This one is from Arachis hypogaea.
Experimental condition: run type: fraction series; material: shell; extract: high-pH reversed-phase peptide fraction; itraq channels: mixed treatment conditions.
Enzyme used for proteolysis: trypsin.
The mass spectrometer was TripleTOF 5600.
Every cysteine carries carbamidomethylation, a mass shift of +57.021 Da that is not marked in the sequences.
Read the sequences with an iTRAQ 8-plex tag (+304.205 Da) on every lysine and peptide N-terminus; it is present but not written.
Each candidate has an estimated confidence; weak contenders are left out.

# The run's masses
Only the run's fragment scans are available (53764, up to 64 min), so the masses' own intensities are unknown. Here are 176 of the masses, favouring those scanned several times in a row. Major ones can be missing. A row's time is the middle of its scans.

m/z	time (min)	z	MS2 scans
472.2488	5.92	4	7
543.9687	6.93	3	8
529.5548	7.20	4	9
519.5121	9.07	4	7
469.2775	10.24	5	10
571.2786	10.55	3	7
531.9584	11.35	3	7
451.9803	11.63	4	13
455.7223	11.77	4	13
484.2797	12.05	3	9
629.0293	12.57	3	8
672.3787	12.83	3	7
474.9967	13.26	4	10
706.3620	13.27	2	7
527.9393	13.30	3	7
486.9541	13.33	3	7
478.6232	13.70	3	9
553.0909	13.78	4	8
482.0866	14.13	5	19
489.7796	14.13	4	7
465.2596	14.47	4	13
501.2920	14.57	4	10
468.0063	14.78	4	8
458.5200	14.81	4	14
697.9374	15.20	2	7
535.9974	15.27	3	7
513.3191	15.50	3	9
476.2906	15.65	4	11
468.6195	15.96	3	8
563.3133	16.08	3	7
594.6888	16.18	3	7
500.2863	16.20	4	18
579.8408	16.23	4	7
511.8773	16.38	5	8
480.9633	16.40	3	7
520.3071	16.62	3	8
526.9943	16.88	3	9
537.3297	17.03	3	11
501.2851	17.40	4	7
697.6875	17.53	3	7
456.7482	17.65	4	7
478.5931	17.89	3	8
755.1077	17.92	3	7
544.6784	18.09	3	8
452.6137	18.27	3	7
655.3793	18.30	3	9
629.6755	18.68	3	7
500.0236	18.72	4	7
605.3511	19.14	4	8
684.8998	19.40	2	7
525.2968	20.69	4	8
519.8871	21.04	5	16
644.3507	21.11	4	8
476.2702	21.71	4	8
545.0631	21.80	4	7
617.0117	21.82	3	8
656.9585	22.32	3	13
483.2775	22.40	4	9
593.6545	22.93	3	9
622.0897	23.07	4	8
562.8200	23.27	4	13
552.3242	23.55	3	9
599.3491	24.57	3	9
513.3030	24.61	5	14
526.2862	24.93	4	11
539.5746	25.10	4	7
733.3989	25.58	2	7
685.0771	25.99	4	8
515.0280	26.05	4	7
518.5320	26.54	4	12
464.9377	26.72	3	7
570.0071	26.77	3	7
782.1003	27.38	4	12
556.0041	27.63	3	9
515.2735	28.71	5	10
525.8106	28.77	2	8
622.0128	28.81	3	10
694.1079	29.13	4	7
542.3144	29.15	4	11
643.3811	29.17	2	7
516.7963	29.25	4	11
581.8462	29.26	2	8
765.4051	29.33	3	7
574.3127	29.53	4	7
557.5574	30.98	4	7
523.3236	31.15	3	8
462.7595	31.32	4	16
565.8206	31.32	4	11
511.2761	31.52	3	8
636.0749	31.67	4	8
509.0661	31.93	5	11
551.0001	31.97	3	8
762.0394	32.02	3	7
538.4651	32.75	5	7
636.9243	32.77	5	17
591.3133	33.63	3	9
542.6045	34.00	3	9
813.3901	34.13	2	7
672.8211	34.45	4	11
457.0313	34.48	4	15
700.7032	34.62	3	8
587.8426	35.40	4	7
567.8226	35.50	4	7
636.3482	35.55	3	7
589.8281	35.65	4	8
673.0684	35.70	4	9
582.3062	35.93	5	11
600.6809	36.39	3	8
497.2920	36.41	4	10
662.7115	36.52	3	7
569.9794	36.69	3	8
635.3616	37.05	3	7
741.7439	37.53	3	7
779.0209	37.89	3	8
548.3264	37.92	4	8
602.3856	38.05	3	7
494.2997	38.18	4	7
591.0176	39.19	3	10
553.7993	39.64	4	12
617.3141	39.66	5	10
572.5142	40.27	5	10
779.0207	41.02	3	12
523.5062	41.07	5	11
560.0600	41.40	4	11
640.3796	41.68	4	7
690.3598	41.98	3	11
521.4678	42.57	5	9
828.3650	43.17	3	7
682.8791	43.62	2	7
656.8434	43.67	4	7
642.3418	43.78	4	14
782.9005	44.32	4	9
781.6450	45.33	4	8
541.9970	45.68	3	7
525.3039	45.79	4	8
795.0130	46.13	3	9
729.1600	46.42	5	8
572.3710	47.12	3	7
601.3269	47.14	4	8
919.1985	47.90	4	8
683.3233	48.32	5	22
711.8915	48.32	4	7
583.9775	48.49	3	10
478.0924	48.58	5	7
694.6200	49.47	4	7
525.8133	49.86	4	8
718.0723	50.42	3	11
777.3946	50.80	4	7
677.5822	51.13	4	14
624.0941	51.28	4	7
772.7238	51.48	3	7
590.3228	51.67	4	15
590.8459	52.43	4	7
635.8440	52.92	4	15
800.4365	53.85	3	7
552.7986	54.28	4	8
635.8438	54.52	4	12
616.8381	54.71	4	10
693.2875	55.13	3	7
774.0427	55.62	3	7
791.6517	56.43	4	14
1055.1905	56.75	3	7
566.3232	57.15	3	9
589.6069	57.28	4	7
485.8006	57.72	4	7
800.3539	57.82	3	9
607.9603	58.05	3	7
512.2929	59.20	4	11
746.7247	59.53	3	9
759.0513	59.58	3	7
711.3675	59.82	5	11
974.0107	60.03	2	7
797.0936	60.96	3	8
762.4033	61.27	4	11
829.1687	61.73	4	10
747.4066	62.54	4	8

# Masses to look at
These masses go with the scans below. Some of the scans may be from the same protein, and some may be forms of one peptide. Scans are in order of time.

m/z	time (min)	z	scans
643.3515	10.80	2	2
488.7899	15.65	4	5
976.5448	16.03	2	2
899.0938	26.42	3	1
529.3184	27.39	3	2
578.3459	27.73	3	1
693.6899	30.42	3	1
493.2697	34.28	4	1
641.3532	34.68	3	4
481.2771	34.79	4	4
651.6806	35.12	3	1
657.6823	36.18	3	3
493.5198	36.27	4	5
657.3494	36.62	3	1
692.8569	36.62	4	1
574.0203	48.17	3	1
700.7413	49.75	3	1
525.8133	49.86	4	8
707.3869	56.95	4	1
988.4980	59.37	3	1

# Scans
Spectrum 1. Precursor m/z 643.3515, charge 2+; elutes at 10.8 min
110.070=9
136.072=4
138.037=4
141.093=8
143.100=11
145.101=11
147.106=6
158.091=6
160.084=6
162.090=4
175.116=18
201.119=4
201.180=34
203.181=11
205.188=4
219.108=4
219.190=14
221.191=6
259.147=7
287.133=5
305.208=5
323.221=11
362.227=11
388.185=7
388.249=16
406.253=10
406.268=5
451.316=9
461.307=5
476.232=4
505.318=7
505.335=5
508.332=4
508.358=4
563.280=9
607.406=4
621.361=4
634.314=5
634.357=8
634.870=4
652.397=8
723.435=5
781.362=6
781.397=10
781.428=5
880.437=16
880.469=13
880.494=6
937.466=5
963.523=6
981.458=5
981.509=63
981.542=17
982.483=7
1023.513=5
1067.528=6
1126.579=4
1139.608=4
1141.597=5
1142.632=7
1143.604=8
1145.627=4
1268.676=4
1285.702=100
Fragment assignments: 175.12 (y1), 563.28 (y5), 634.31 (y6), 781.40 (y7), 880.44 (y8), 406.25 (b1), 505.34 (b2), 652.40 (b3), 723.44 (b4), 158.09 (y1-NH3), 287.13 (y2-NH3), 388.19 (y3-NH3), 634.36 (prec-H2O 2+), 1285.70 (prec)
Proposed sequence: TVFASATER (almost certain, 99%)

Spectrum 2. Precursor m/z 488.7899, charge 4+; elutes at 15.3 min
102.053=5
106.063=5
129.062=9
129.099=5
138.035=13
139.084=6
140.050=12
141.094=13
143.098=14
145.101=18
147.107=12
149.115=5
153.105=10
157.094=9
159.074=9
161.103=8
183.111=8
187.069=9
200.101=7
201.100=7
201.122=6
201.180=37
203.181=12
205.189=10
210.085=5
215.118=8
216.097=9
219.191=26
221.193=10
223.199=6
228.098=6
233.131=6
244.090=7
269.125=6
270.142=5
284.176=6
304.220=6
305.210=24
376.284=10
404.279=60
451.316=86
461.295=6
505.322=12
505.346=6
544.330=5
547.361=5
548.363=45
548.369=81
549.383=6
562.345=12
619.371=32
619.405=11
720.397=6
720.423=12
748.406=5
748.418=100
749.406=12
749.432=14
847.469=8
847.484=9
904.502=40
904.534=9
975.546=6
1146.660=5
Fragment assignments: 451.32 (y1), 548.37 (y2), 619.41 (y3), 404.28 (b1), 505.32 (b2), 562.35 (b3), 619.37 (b4), 748.42 (b5), 847.48 (b6), 904.50 (b7), 975.55 (b8), 544.33 (b3-H2O), 376.28 (a1), 183.11 (SL-H2O internal), 187.07 (GE internal), 200.10 (GAA internal), 201.12 (SL internal), 216.10 (TGG internal), 244.09 (GGE internal), 305.21 (whole tag)
Proposed sequence: VTGGEVGAASSLAPK (almost certain, 99%)

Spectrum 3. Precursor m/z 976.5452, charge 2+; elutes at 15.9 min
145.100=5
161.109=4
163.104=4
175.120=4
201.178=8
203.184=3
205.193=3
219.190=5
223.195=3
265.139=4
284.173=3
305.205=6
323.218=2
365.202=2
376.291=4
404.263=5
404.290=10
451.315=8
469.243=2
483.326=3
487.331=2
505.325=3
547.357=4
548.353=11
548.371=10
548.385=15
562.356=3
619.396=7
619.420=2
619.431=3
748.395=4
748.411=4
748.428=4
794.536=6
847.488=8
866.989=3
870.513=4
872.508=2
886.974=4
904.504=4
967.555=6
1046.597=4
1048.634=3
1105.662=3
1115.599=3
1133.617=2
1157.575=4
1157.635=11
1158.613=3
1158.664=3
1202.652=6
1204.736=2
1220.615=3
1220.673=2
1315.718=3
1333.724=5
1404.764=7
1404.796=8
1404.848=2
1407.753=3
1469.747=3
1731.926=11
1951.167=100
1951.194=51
The same neutral mass as scan 2, at another charge. Shared peaks include scan 2's b2, b3, b5, b6, b7, y1, y2 and y3.
Fragment assignments: 451.32 (y1), 548.37 (y2), 619.42 (y3), 1048.63 (y8), 1105.66 (y9), 1204.74 (y10), 505.33 (b2), 562.36 (b3), 748.41 (b5), 847.49 (b6), 904.50 (b7), 1046.60 (b9), 1133.62 (b10), 1333.72 (b12), 1404.76 (b13), 1115.60 (b10-H2O), 1202.65 (b11-H2O), 1315.72 (b12-H2O), 376.29 (a1), 967.56 (prec-H2O 2+)
Proposed sequence: VTGGEVGAASSLAPK (almost certain, 99%)

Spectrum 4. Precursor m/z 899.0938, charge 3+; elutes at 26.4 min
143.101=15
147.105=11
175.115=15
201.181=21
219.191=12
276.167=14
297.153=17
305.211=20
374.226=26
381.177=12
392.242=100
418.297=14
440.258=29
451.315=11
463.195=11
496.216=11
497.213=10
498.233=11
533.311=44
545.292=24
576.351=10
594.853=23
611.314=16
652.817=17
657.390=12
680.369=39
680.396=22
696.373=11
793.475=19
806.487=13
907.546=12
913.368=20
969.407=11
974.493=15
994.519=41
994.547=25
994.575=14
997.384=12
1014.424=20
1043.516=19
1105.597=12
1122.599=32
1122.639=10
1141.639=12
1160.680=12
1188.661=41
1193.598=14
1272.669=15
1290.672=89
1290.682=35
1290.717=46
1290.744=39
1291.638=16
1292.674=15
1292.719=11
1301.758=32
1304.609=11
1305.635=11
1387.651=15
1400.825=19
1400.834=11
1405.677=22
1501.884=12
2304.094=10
Fragment assignments: 276.17 (y2), 533.31 (y5), 680.37 (y6), 793.48 (y7), 994.52 (y9), 1122.60 (y10), 1290.68 (y12), 696.37 (y13 2+), 2304.09 (y22), 392.24 (b1), 657.39 (b4), 974.49 (b7), 1304.61 (b10), 1272.67 (y12-H2O), 1043.52 (b8-H2O), 1387.65 (b11-H2O), 381.18 (PPAD internal), 498.23 (PAQSN internal), 611.31 (PAQSNI internal)
Proposed sequence: SPPADDSSNETPAQSNIFGSITR (highly likely, 90%)

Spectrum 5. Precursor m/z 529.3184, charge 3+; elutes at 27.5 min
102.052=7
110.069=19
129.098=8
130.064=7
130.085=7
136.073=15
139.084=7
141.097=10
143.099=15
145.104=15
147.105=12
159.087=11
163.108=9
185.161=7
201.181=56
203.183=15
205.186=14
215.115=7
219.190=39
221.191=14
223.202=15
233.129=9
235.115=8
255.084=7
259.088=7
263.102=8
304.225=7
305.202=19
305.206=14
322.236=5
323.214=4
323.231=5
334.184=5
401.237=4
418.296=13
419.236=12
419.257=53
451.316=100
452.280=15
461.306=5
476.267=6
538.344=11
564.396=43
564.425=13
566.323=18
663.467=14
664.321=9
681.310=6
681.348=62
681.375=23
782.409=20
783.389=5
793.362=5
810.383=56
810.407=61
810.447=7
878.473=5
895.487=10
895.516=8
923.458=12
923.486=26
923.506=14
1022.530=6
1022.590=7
Fragment assignments: 451.32 (y1), 564.40 (y2), 663.47 (y3), 419.26 (b1), 566.32 (b2), 681.35 (b3), 810.38 (b4), 923.49 (b5), 1022.53 (b6), 664.32 (b3-NH3), 793.36 (b4-NH3)
Proposed sequence: NFDELVIK (almost certain, 99%)

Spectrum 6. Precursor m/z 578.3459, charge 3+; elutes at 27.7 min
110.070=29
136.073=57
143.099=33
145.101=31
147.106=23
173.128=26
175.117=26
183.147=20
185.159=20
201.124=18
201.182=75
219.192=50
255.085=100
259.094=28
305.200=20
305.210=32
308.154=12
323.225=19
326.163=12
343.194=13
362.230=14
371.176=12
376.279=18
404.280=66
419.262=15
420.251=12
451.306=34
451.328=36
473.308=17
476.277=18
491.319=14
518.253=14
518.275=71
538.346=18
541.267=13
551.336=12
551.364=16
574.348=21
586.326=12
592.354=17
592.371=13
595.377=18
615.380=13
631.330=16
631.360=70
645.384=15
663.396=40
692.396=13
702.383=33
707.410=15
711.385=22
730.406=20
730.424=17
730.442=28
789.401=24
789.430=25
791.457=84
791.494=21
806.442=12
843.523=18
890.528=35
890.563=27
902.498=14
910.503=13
Fragment assignments: 175.12 (y1), 518.28 (y5), 631.36 (y6), 730.42 (y7), 404.28 (b1), 491.32 (b2), 592.35 (b3), 663.40 (b4), 791.46 (b5), 890.53 (b6), 473.31 (b2-H2O), 574.35 (b3-H2O), 645.38 (b4-H2O), 376.28 (a1)
Proposed sequence: VSTAQVLVIGATNR (almost certain, 99%)

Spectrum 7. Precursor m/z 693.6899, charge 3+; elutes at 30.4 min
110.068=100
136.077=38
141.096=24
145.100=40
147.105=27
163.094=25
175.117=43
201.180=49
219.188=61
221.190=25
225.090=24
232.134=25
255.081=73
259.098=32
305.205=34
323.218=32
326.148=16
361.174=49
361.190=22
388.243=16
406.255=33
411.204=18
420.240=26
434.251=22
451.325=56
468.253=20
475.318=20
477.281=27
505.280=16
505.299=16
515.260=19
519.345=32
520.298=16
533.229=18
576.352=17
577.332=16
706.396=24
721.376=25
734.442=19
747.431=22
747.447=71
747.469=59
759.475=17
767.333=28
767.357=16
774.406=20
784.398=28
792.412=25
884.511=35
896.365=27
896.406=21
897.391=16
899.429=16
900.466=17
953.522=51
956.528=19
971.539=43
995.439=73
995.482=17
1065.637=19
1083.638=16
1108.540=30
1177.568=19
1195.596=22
Fragment assignments: 175.12 (y1), 533.23 (y5), 767.33 (y7), 896.37 (y8), 995.44 (y9), 1108.54 (y10), 406.26 (b1), 519.35 (b2), 747.45 (b4), 884.51 (b5), 971.54 (b6), 1177.57 (y11-H2O), 953.52 (b6-H2O), 477.28 (b6-H2O 2+)
Proposed sequence: TLIDHSIVESFGDEGR (almost certain, 99%)

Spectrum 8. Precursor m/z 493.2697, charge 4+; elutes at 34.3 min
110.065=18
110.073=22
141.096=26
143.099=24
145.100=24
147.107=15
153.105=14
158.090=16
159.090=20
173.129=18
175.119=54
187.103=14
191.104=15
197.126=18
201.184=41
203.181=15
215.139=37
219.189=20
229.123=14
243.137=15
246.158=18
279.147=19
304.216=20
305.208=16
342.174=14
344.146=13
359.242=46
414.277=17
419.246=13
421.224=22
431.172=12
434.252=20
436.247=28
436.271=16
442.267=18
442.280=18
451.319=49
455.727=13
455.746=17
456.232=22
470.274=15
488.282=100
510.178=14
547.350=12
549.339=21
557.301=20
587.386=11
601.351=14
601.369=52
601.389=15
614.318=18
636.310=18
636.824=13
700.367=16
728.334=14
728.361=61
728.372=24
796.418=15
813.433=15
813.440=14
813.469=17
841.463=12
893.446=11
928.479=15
Fragment assignments: 175.12 (y1), 246.16 (y2), 359.24 (y3), 488.28 (y4), 601.37 (y5), 442.27 (b1), 158.09 (y1-NH3), 470.27 (y4-H2O), 557.30 (y10-NH3 2+), 455.75 (b6-NH3 2+), 414.28 (a1), 344.15 (LDD internal), 110.07 (immonium H)
Proposed sequence: HNGNISLDDVIEIAR (highly likely, 90%)

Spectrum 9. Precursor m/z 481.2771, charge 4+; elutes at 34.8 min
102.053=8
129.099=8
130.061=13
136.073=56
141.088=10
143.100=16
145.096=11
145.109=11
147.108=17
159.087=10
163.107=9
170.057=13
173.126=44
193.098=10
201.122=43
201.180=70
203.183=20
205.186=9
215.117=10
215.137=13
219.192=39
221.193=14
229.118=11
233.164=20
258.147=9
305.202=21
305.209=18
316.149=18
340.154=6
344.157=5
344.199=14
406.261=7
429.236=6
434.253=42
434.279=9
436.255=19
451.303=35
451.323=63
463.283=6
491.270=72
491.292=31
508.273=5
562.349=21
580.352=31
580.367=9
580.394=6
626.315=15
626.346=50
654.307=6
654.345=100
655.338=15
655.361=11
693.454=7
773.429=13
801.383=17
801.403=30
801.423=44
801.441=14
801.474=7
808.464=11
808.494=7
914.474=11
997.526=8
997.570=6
Fragment assignments: 451.32 (y1), 580.37 (y2), 693.45 (y3), 808.46 (y4), 434.25 (b1), 491.27 (b2), 654.35 (b3), 801.40 (b4), 562.35 (y2-H2O), 997.53 (b6-H2O), 406.26 (a1), 463.28 (a2), 626.35 (a3), 316.15 (TVD internal), 429.24 (ITVD internal), 136.07 (immonium Y)
Proposed sequence: EGYFITVDIEK (almost certain, 99%)

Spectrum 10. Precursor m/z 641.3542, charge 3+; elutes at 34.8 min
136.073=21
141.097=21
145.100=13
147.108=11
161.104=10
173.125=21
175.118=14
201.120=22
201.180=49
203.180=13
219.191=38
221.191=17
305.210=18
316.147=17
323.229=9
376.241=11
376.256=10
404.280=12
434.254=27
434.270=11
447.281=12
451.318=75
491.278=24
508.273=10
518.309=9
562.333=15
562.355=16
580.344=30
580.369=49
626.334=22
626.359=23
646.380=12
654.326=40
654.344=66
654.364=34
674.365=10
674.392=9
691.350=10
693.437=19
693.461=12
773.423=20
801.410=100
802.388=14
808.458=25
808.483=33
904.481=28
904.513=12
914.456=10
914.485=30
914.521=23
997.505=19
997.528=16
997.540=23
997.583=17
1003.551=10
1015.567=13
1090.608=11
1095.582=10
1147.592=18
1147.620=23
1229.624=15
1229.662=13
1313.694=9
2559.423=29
The same neutral mass as scan 9, at another charge and at about the same time. Recurring here: scan 9's b1, b2, b3, b4, y1, y2 and y4.
Fragment assignments: 451.32 (y1), 580.37 (y2), 693.44 (y3), 808.48 (y4), 434.25 (b1), 491.28 (b2), 654.34 (b3), 801.41 (b4), 914.49 (b5), 1229.62 (b8), 562.36 (y2-H2O), 626.36 (y8-NH3 2+), 997.53 (b6-H2O), 626.33 (a3), 136.07 (immonium Y), 305.21 (whole tag)
Proposed sequence: EGYFITVDIEK (almost certain, 99%)

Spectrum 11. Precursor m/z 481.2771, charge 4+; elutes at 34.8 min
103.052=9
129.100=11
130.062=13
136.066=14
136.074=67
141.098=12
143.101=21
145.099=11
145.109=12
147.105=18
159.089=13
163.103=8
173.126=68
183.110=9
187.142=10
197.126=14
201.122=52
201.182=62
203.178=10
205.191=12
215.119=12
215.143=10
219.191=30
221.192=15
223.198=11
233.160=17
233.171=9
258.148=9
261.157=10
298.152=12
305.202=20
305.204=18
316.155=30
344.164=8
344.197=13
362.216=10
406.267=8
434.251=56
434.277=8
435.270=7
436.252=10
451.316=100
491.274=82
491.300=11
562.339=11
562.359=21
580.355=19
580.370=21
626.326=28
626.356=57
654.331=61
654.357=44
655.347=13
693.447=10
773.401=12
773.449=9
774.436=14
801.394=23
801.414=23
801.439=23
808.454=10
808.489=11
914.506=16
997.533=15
The same precursor as scan 9 and at about the same time. The peaks in common include that scan's b1, b2, b3, b4, y1, y2, y3 and y4.
Fragment assignments: 451.32 (y1), 580.36 (y2), 693.45 (y3), 808.45 (y4), 434.25 (b1), 491.27 (b2), 654.33 (b3), 801.41 (b4), 914.51 (b5), 562.36 (y2-H2O), 997.53 (b6-H2O), 406.27 (a1), 626.36 (a3), 136.07 (immonium Y)
Proposed sequence: EGYFITVDIEK (almost certain, 99%)

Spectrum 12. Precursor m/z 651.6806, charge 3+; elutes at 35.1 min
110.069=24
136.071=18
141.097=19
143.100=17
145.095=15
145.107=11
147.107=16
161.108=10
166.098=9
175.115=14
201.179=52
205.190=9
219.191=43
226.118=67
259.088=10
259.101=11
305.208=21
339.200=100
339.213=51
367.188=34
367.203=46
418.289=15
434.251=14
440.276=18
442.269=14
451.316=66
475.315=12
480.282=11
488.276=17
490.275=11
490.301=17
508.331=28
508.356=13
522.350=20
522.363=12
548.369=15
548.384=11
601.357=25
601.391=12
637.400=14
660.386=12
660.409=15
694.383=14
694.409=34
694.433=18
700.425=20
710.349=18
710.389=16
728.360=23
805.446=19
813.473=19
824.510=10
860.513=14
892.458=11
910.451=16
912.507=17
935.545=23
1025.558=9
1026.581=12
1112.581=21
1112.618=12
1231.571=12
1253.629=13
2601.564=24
Fragment assignments: 175.12 (y1), 488.28 (y4), 601.36 (y5), 700.43 (y6), 442.27 (b1), 710.35 (b4), 910.45 (b6), 1253.63 (b9), 1025.56 (y9-H2O), 1112.58 (y10-H2O), 892.46 (b6-H2O), 110.07 (immonium H), 305.21 (whole tag)
Proposed sequence: HN(-nh3)GNISLDDVIEIAR (less likely, 20%); else HNGN(-nh3)ISLDDVIEIAR (less likely, 20%); else another sequence or form (about even, 60%)
The fragments leave the site open.

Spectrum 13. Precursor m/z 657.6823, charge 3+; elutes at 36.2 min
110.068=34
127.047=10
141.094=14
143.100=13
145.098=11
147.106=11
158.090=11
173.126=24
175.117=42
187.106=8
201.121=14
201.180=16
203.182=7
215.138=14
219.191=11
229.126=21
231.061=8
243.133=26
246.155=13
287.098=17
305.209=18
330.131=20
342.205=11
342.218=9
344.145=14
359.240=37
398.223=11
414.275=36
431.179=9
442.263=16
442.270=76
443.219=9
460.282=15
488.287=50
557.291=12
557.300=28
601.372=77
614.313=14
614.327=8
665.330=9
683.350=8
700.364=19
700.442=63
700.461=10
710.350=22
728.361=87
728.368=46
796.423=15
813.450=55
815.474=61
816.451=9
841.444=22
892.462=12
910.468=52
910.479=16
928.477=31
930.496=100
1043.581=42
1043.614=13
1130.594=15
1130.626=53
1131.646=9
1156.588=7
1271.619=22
Relative to scan 8, this peptide measures about 0.98 Da heavier. Recurring here: scan 8's b1, y1, y2, y3, y4 and y5.
Fragment assignments: 175.12 (y1), 246.16 (y2), 359.24 (y3), 488.29 (y4), 601.37 (y5), 700.44 (y6), 815.47 (y7), 930.50 (y8), 1043.58 (y9), 1130.59 (y10), 442.27 (b1), 557.30 (b2), 614.31 (b3), 728.36 (b4), 841.44 (b5), 928.48 (b6), 1156.59 (b8), 1271.62 (b9), 158.09 (y1-NH3), 229.13 (y2-NH3), 342.22 (y3-NH3), 342.21 (y6-NH3 2+), 557.29 (y10-NH3 2+), 710.35 (b4-H2O), 910.47 (b6-H2O), 414.28 (a1), 700.36 (a4), 813.45 (a5), 201.12 (IS internal), 215.14 (IE-CO internal), 231.06 (DD internal), 243.13 (IE internal), 287.10 (N(deam)GN internal), 330.13 (DDV internal), 344.15 (LDD internal), 431.18 (SLDD internal)
Proposed sequence: HN(deam)GNISLDDVIEIAR (almost certain, 98%)

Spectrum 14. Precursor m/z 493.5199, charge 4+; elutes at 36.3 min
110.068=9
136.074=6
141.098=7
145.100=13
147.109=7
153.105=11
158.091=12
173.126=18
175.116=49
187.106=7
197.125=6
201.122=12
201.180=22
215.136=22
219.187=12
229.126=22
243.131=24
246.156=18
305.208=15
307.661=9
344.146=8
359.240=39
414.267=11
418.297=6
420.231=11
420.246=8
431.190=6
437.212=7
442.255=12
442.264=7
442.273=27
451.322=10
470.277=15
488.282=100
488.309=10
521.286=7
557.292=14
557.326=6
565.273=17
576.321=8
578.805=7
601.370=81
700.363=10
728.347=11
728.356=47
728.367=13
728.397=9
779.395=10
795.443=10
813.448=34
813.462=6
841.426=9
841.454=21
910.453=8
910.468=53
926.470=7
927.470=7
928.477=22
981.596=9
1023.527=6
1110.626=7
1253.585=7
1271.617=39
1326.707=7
Same neutral mass as scan 13, at another charge and at about the same time. Recurring here: scan 13's b5, b6, b9, y1, y2, y3, y4 and y5.
Fragment assignments: 175.12 (y1), 246.16 (y2), 359.24 (y3), 488.28 (y4), 601.37 (y5), 442.27 (b1), 557.29 (b2), 307.66 (b3 2+), 728.37 (b4), 841.45 (b5), 928.48 (b6), 521.29 (b7 2+), 578.81 (b8 2+), 1271.62 (b9), 158.09 (y1-NH3), 229.13 (y2-NH3), 470.28 (y4-H2O), 910.47 (b6-H2O), 1253.59 (b9-H2O), 700.36 (a4), 813.45 (a5), 201.12 (IS internal), 344.15 (LDD internal)
Proposed sequence: HN(deam)GNISLDDVIEIAR (highly likely, 90%)

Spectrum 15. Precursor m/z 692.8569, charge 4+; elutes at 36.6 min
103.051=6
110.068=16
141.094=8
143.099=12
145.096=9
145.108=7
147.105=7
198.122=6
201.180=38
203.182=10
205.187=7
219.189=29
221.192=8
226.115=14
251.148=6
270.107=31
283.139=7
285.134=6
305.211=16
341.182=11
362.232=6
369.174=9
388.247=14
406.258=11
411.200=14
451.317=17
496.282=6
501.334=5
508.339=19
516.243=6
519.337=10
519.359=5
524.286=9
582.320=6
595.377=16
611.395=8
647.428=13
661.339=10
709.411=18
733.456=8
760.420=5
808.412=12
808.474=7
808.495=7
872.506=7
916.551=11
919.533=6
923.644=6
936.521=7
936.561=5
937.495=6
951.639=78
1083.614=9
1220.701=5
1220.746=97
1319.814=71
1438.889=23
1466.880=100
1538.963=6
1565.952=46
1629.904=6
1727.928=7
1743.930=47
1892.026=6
Fragment assignments: -
Proposed sequence: no confident match
Part of the spectrum fits: TLKPGDVFVFPQGQLHFQVNSGK/5 at m/z 691.99, with 451.32 (y1), 508.34 (y2), 709.41 (y4), 951.64 (b3), 1083.61 (y7), 1220.75 (b6), 1319.81 (b7), 1466.88 (b8), 1565.95 (b9)

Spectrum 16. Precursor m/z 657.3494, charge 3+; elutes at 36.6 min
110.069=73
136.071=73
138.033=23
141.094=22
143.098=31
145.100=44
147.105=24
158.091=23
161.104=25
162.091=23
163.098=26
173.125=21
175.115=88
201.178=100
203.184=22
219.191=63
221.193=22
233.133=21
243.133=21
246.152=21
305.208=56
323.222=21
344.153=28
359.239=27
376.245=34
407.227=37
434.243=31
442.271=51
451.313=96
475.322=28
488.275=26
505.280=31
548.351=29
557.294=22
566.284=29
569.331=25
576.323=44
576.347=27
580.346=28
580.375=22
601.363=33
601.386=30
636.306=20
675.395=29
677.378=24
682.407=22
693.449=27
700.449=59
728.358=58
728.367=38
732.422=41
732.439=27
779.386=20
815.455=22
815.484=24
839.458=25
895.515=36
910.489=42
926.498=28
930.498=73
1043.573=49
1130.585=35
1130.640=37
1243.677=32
The same neutral mass as scan 8, at another charge, but 2 min later. Shared peaks include that scan's b1, y1, y2, y3, y4 and y5.
Fragment assignments: 175.12 (y1), 246.15 (y2), 359.24 (y3), 488.28 (y4), 601.36 (y5), 815.46 (y7), 930.50 (y8), 1043.57 (y9), 1130.59 (y10), 1243.68 (y11), 442.27 (b1), 158.09 (y1-NH3), 682.41 (y6-H2O), 557.29 (y10-NH3 2+), 110.07 (immonium H), 305.21 (whole tag)
Proposed sequence: HNGNISLDDVIEIAR (almost certain, 99%)

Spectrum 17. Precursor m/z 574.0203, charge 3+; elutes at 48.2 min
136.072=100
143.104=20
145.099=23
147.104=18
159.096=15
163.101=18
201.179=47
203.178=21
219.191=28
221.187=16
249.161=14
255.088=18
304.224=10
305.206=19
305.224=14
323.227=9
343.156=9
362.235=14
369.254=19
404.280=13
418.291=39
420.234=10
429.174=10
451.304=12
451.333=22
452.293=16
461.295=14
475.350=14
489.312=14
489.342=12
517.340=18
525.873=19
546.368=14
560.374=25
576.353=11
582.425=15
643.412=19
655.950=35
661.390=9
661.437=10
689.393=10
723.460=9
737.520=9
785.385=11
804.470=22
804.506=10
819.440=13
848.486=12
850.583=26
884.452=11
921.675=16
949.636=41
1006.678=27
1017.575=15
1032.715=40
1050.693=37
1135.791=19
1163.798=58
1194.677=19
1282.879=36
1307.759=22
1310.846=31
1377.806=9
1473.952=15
Fragment assignments: 737.52 (b1), 369.25 (b1 2+), 850.58 (b2), 949.64 (b3), 1050.69 (b4), 1163.80 (b5), 1310.85 (b6), 1032.72 (b4-H2O), 517.34 (b4-NH3 2+), 921.68 (a3), 1135.79 (a5), 136.07 (immonium Y), 305.21 (whole tag)
Proposed sequence: KIVTLFYLD (almost certain, 99%)

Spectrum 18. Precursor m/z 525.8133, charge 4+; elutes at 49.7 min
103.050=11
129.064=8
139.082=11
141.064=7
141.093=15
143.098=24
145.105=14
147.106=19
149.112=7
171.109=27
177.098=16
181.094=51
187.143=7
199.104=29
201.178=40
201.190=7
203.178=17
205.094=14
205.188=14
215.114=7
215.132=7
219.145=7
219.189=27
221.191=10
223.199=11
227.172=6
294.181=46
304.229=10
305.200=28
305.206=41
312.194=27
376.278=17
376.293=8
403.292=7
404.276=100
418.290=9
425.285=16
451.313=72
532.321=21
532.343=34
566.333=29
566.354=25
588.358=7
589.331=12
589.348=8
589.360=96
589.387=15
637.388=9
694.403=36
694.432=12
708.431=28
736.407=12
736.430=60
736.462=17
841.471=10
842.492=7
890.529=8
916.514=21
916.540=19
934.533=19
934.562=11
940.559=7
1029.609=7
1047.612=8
Fragment assignments: 451.31 (y1), 566.35 (y2), 637.39 (y3), 694.40 (y4), 841.47 (y5), 404.28 (b1), 532.34 (b2), 589.36 (b3), 736.43 (b4), 934.53 (b6), 1047.61 (b7), 916.51 (b6-H2O), 1029.61 (b7-H2O), 376.29 (a1), 708.43 (a4), 294.18 (PTI-H2O internal), 312.19 (PTI internal)
Proposed sequence: VQGFPTILVFGADK (almost certain, 99%)

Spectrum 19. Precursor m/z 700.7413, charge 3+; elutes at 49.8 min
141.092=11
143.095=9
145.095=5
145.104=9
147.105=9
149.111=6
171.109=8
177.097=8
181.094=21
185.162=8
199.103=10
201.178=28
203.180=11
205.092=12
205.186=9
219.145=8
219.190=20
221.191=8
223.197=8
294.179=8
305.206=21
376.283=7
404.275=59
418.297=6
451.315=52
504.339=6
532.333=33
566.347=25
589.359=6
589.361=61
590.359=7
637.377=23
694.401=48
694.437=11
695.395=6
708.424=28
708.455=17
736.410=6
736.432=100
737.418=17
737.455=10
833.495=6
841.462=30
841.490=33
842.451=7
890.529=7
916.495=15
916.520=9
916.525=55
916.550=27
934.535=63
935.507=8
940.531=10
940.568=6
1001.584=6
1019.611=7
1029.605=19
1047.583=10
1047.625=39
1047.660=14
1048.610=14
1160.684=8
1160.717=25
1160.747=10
Same neutral mass as scan 18, in a different charge state and at about the same time. Shared peaks include scan 18's b4, b6, b7, y1, y2, y3, y4 and y5.
Fragment assignments: 451.32 (y1), 566.35 (y2), 637.38 (y3), 694.40 (y4), 841.46 (y5), 940.53 (y6), 404.28 (b1), 532.33 (b2), 589.36 (b3), 736.43 (b4), 833.50 (b5), 934.54 (b6), 1047.63 (b7), 1160.68 (b8), 916.52 (b6-H2O), 1029.61 (b7-H2O), 376.28 (a1), 504.34 (a2), 1019.61 (a7), 590.36 (b3 M+1)
Proposed sequence: VQGFPTILVFGADK (almost certain, 99%)

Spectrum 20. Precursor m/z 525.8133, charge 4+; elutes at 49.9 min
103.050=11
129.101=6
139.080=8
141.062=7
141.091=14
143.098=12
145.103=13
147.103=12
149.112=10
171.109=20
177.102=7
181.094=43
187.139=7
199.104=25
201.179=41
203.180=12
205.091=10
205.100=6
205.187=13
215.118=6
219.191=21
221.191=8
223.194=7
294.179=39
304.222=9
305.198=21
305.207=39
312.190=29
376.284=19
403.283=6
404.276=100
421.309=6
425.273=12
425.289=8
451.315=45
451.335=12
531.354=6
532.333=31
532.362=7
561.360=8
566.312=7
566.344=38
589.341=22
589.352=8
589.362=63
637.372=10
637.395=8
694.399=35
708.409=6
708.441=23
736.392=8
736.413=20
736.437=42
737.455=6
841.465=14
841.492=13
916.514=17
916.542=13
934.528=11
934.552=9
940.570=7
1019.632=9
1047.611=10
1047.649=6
Same precursor as scan 18 and at about the same time. Shared peaks include that scan's b3, b4, b6, b7, y1, y2, y4 and y5.
Fragment assignments: 451.32 (y1), 566.34 (y2), 637.37 (y3), 694.40 (y4), 841.47 (y5), 404.28 (b1), 532.33 (b2), 589.36 (b3), 736.44 (b4), 934.53 (b6), 1047.61 (b7), 916.51 (b6-H2O), 376.28 (a1), 561.36 (a3), 294.18 (PTI-H2O internal), 312.19 (PTI internal), 425.27 (PTIL internal)
Proposed sequence: VQGFPTILVFGADK (almost certain, 99%)

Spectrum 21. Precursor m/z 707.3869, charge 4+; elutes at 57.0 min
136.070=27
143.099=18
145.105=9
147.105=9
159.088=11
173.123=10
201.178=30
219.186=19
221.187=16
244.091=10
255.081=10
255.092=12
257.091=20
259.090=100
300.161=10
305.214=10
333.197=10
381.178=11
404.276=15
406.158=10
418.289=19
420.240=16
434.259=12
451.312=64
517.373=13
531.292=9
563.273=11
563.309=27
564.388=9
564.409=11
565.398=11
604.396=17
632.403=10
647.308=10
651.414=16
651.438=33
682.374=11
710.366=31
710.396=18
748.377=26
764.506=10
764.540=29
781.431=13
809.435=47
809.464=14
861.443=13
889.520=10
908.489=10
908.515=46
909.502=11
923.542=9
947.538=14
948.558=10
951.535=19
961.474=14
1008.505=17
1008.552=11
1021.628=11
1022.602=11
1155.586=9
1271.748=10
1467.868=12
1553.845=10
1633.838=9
Fragment assignments: 451.31 (y1), 564.41 (y2), 651.44 (y3), 764.51 (y4), 434.26 (b1), 563.31 (b2), 710.37 (b3), 809.44 (b4), 908.52 (b5), 951.54 (y15-NH3 2+), 682.37 (a3), 305.21 (whole tag)
Proposed sequence: EEFVVIGENEVDDGLILSLK (highly likely, 90%)

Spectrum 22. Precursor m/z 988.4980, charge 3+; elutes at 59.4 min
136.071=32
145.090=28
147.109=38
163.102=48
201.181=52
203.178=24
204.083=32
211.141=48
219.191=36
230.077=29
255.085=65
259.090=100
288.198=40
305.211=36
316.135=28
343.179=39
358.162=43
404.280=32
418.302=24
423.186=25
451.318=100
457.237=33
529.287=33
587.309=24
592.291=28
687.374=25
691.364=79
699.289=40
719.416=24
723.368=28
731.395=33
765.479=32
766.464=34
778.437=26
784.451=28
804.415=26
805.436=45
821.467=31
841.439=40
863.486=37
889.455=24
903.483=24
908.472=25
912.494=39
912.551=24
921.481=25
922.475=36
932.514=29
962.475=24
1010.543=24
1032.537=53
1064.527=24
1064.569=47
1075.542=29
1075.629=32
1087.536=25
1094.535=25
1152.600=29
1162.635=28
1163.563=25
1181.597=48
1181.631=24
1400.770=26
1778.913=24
Fragment assignments: 451.32 (y1), 765.48 (y5), 912.49 (y6), 592.29 (b3), 691.36 (b4), 1032.54 (b7), 529.29 (y7-H2O 2+), 305.21 (whole tag)
Proposed sequence: GDDVIVELDASLEDLYM(ox)GGSLK (highly likely, 90%)

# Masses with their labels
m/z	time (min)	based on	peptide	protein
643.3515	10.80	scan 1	TVFASATER	Proteasome subunit beta (A0A445E9A2)
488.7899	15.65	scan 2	VTGGEVGAASSLAPK	60S ribosomal protein L12 (A0A445E4L8)
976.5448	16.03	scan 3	VTGGEVGAASSLAPK	60S ribosomal protein L12 (A0A445E4L8)
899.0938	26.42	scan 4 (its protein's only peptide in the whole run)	SPPADDSSNETPAQSNIFGSITR	Uncharacterized protein (A0A445BF05) (rests on one peptide)
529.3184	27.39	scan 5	NFDELVIK	protein disulfide-isomerase (A0A444YDZ8)
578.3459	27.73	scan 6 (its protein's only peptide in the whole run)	VSTAQVLVIGATNR	AAA+ ATPase domain-containing protein (A0A445B570) (rests on one peptide)
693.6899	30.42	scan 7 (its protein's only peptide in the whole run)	TLIDHSIVESFGDEGR	Beta-fructofuranosidase, insoluble isoenzyme (A0A444YVU3) (rests on one peptide)
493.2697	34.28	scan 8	HNGNISLDDVIEIAR	60S ribosomal protein L12 (A0A445E4L8)
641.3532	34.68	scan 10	EGYFITVDIEK	DnaJ protein ERDJ3B (A0A445CMM2)
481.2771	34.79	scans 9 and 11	EGYFITVDIEK	DnaJ protein ERDJ3B (A0A445CMM2)
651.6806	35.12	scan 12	HN(-nh3)GNISLDDVIEIAR (only a guess)	60S ribosomal protein L12 (A0A445E4L8), if the peptide is right
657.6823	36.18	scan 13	HN(deam)GNISLDDVIEIAR	60S ribosomal protein L12 (A0A445E4L8)
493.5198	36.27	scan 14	HN(deam)GNISLDDVIEIAR	60S ribosomal protein L12 (A0A445E4L8)
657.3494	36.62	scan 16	HNGNISLDDVIEIAR	60S ribosomal protein L12 (A0A445E4L8)
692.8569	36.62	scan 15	unknown	-
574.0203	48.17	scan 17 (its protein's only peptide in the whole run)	KIVTLFYLD	Uncharacterized protein (A0A445AYG9) (rests on one peptide)
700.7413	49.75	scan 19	VQGFPTILVFGADK	protein disulfide-isomerase (A0A444YDZ8)
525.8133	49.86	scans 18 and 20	VQGFPTILVFGADK	protein disulfide-isomerase (A0A444YDZ8)
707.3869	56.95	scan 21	EEFVVIGENEVDDGLILSLK	Small ribosomal subunit protein bS1c (A0A444ZEA1)
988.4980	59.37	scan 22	GDDVIVELDASLEDLYM(ox)GGSLK	DnaJ protein ERDJ3B (A0A445CMM2)

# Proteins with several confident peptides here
- Scans 2, 3, 8, 13, 14 and 16: 2 peptides of 60S ribosomal protein L12 (Ahy_A03g016877, A0A445E4L8). These scans cover residues 17-31 and 101-115 of its 166 residues. Scan 12 may belong here too.
- Scans 5, 18, 19 and 20: 2 peptides of protein disulfide-isomerase (Ahy_B07g088217, A0A444YDZ8). These scans cover residues 181-188 and 242-255 of its 448 residues.
- Scans 9, 10, 11 and 22: 2 peptides of DnaJ protein ERDJ3B (Ahy_A06g027099, A0A445CMM2). These scans cover residues 135-156 and 227-237 of its 365 residues.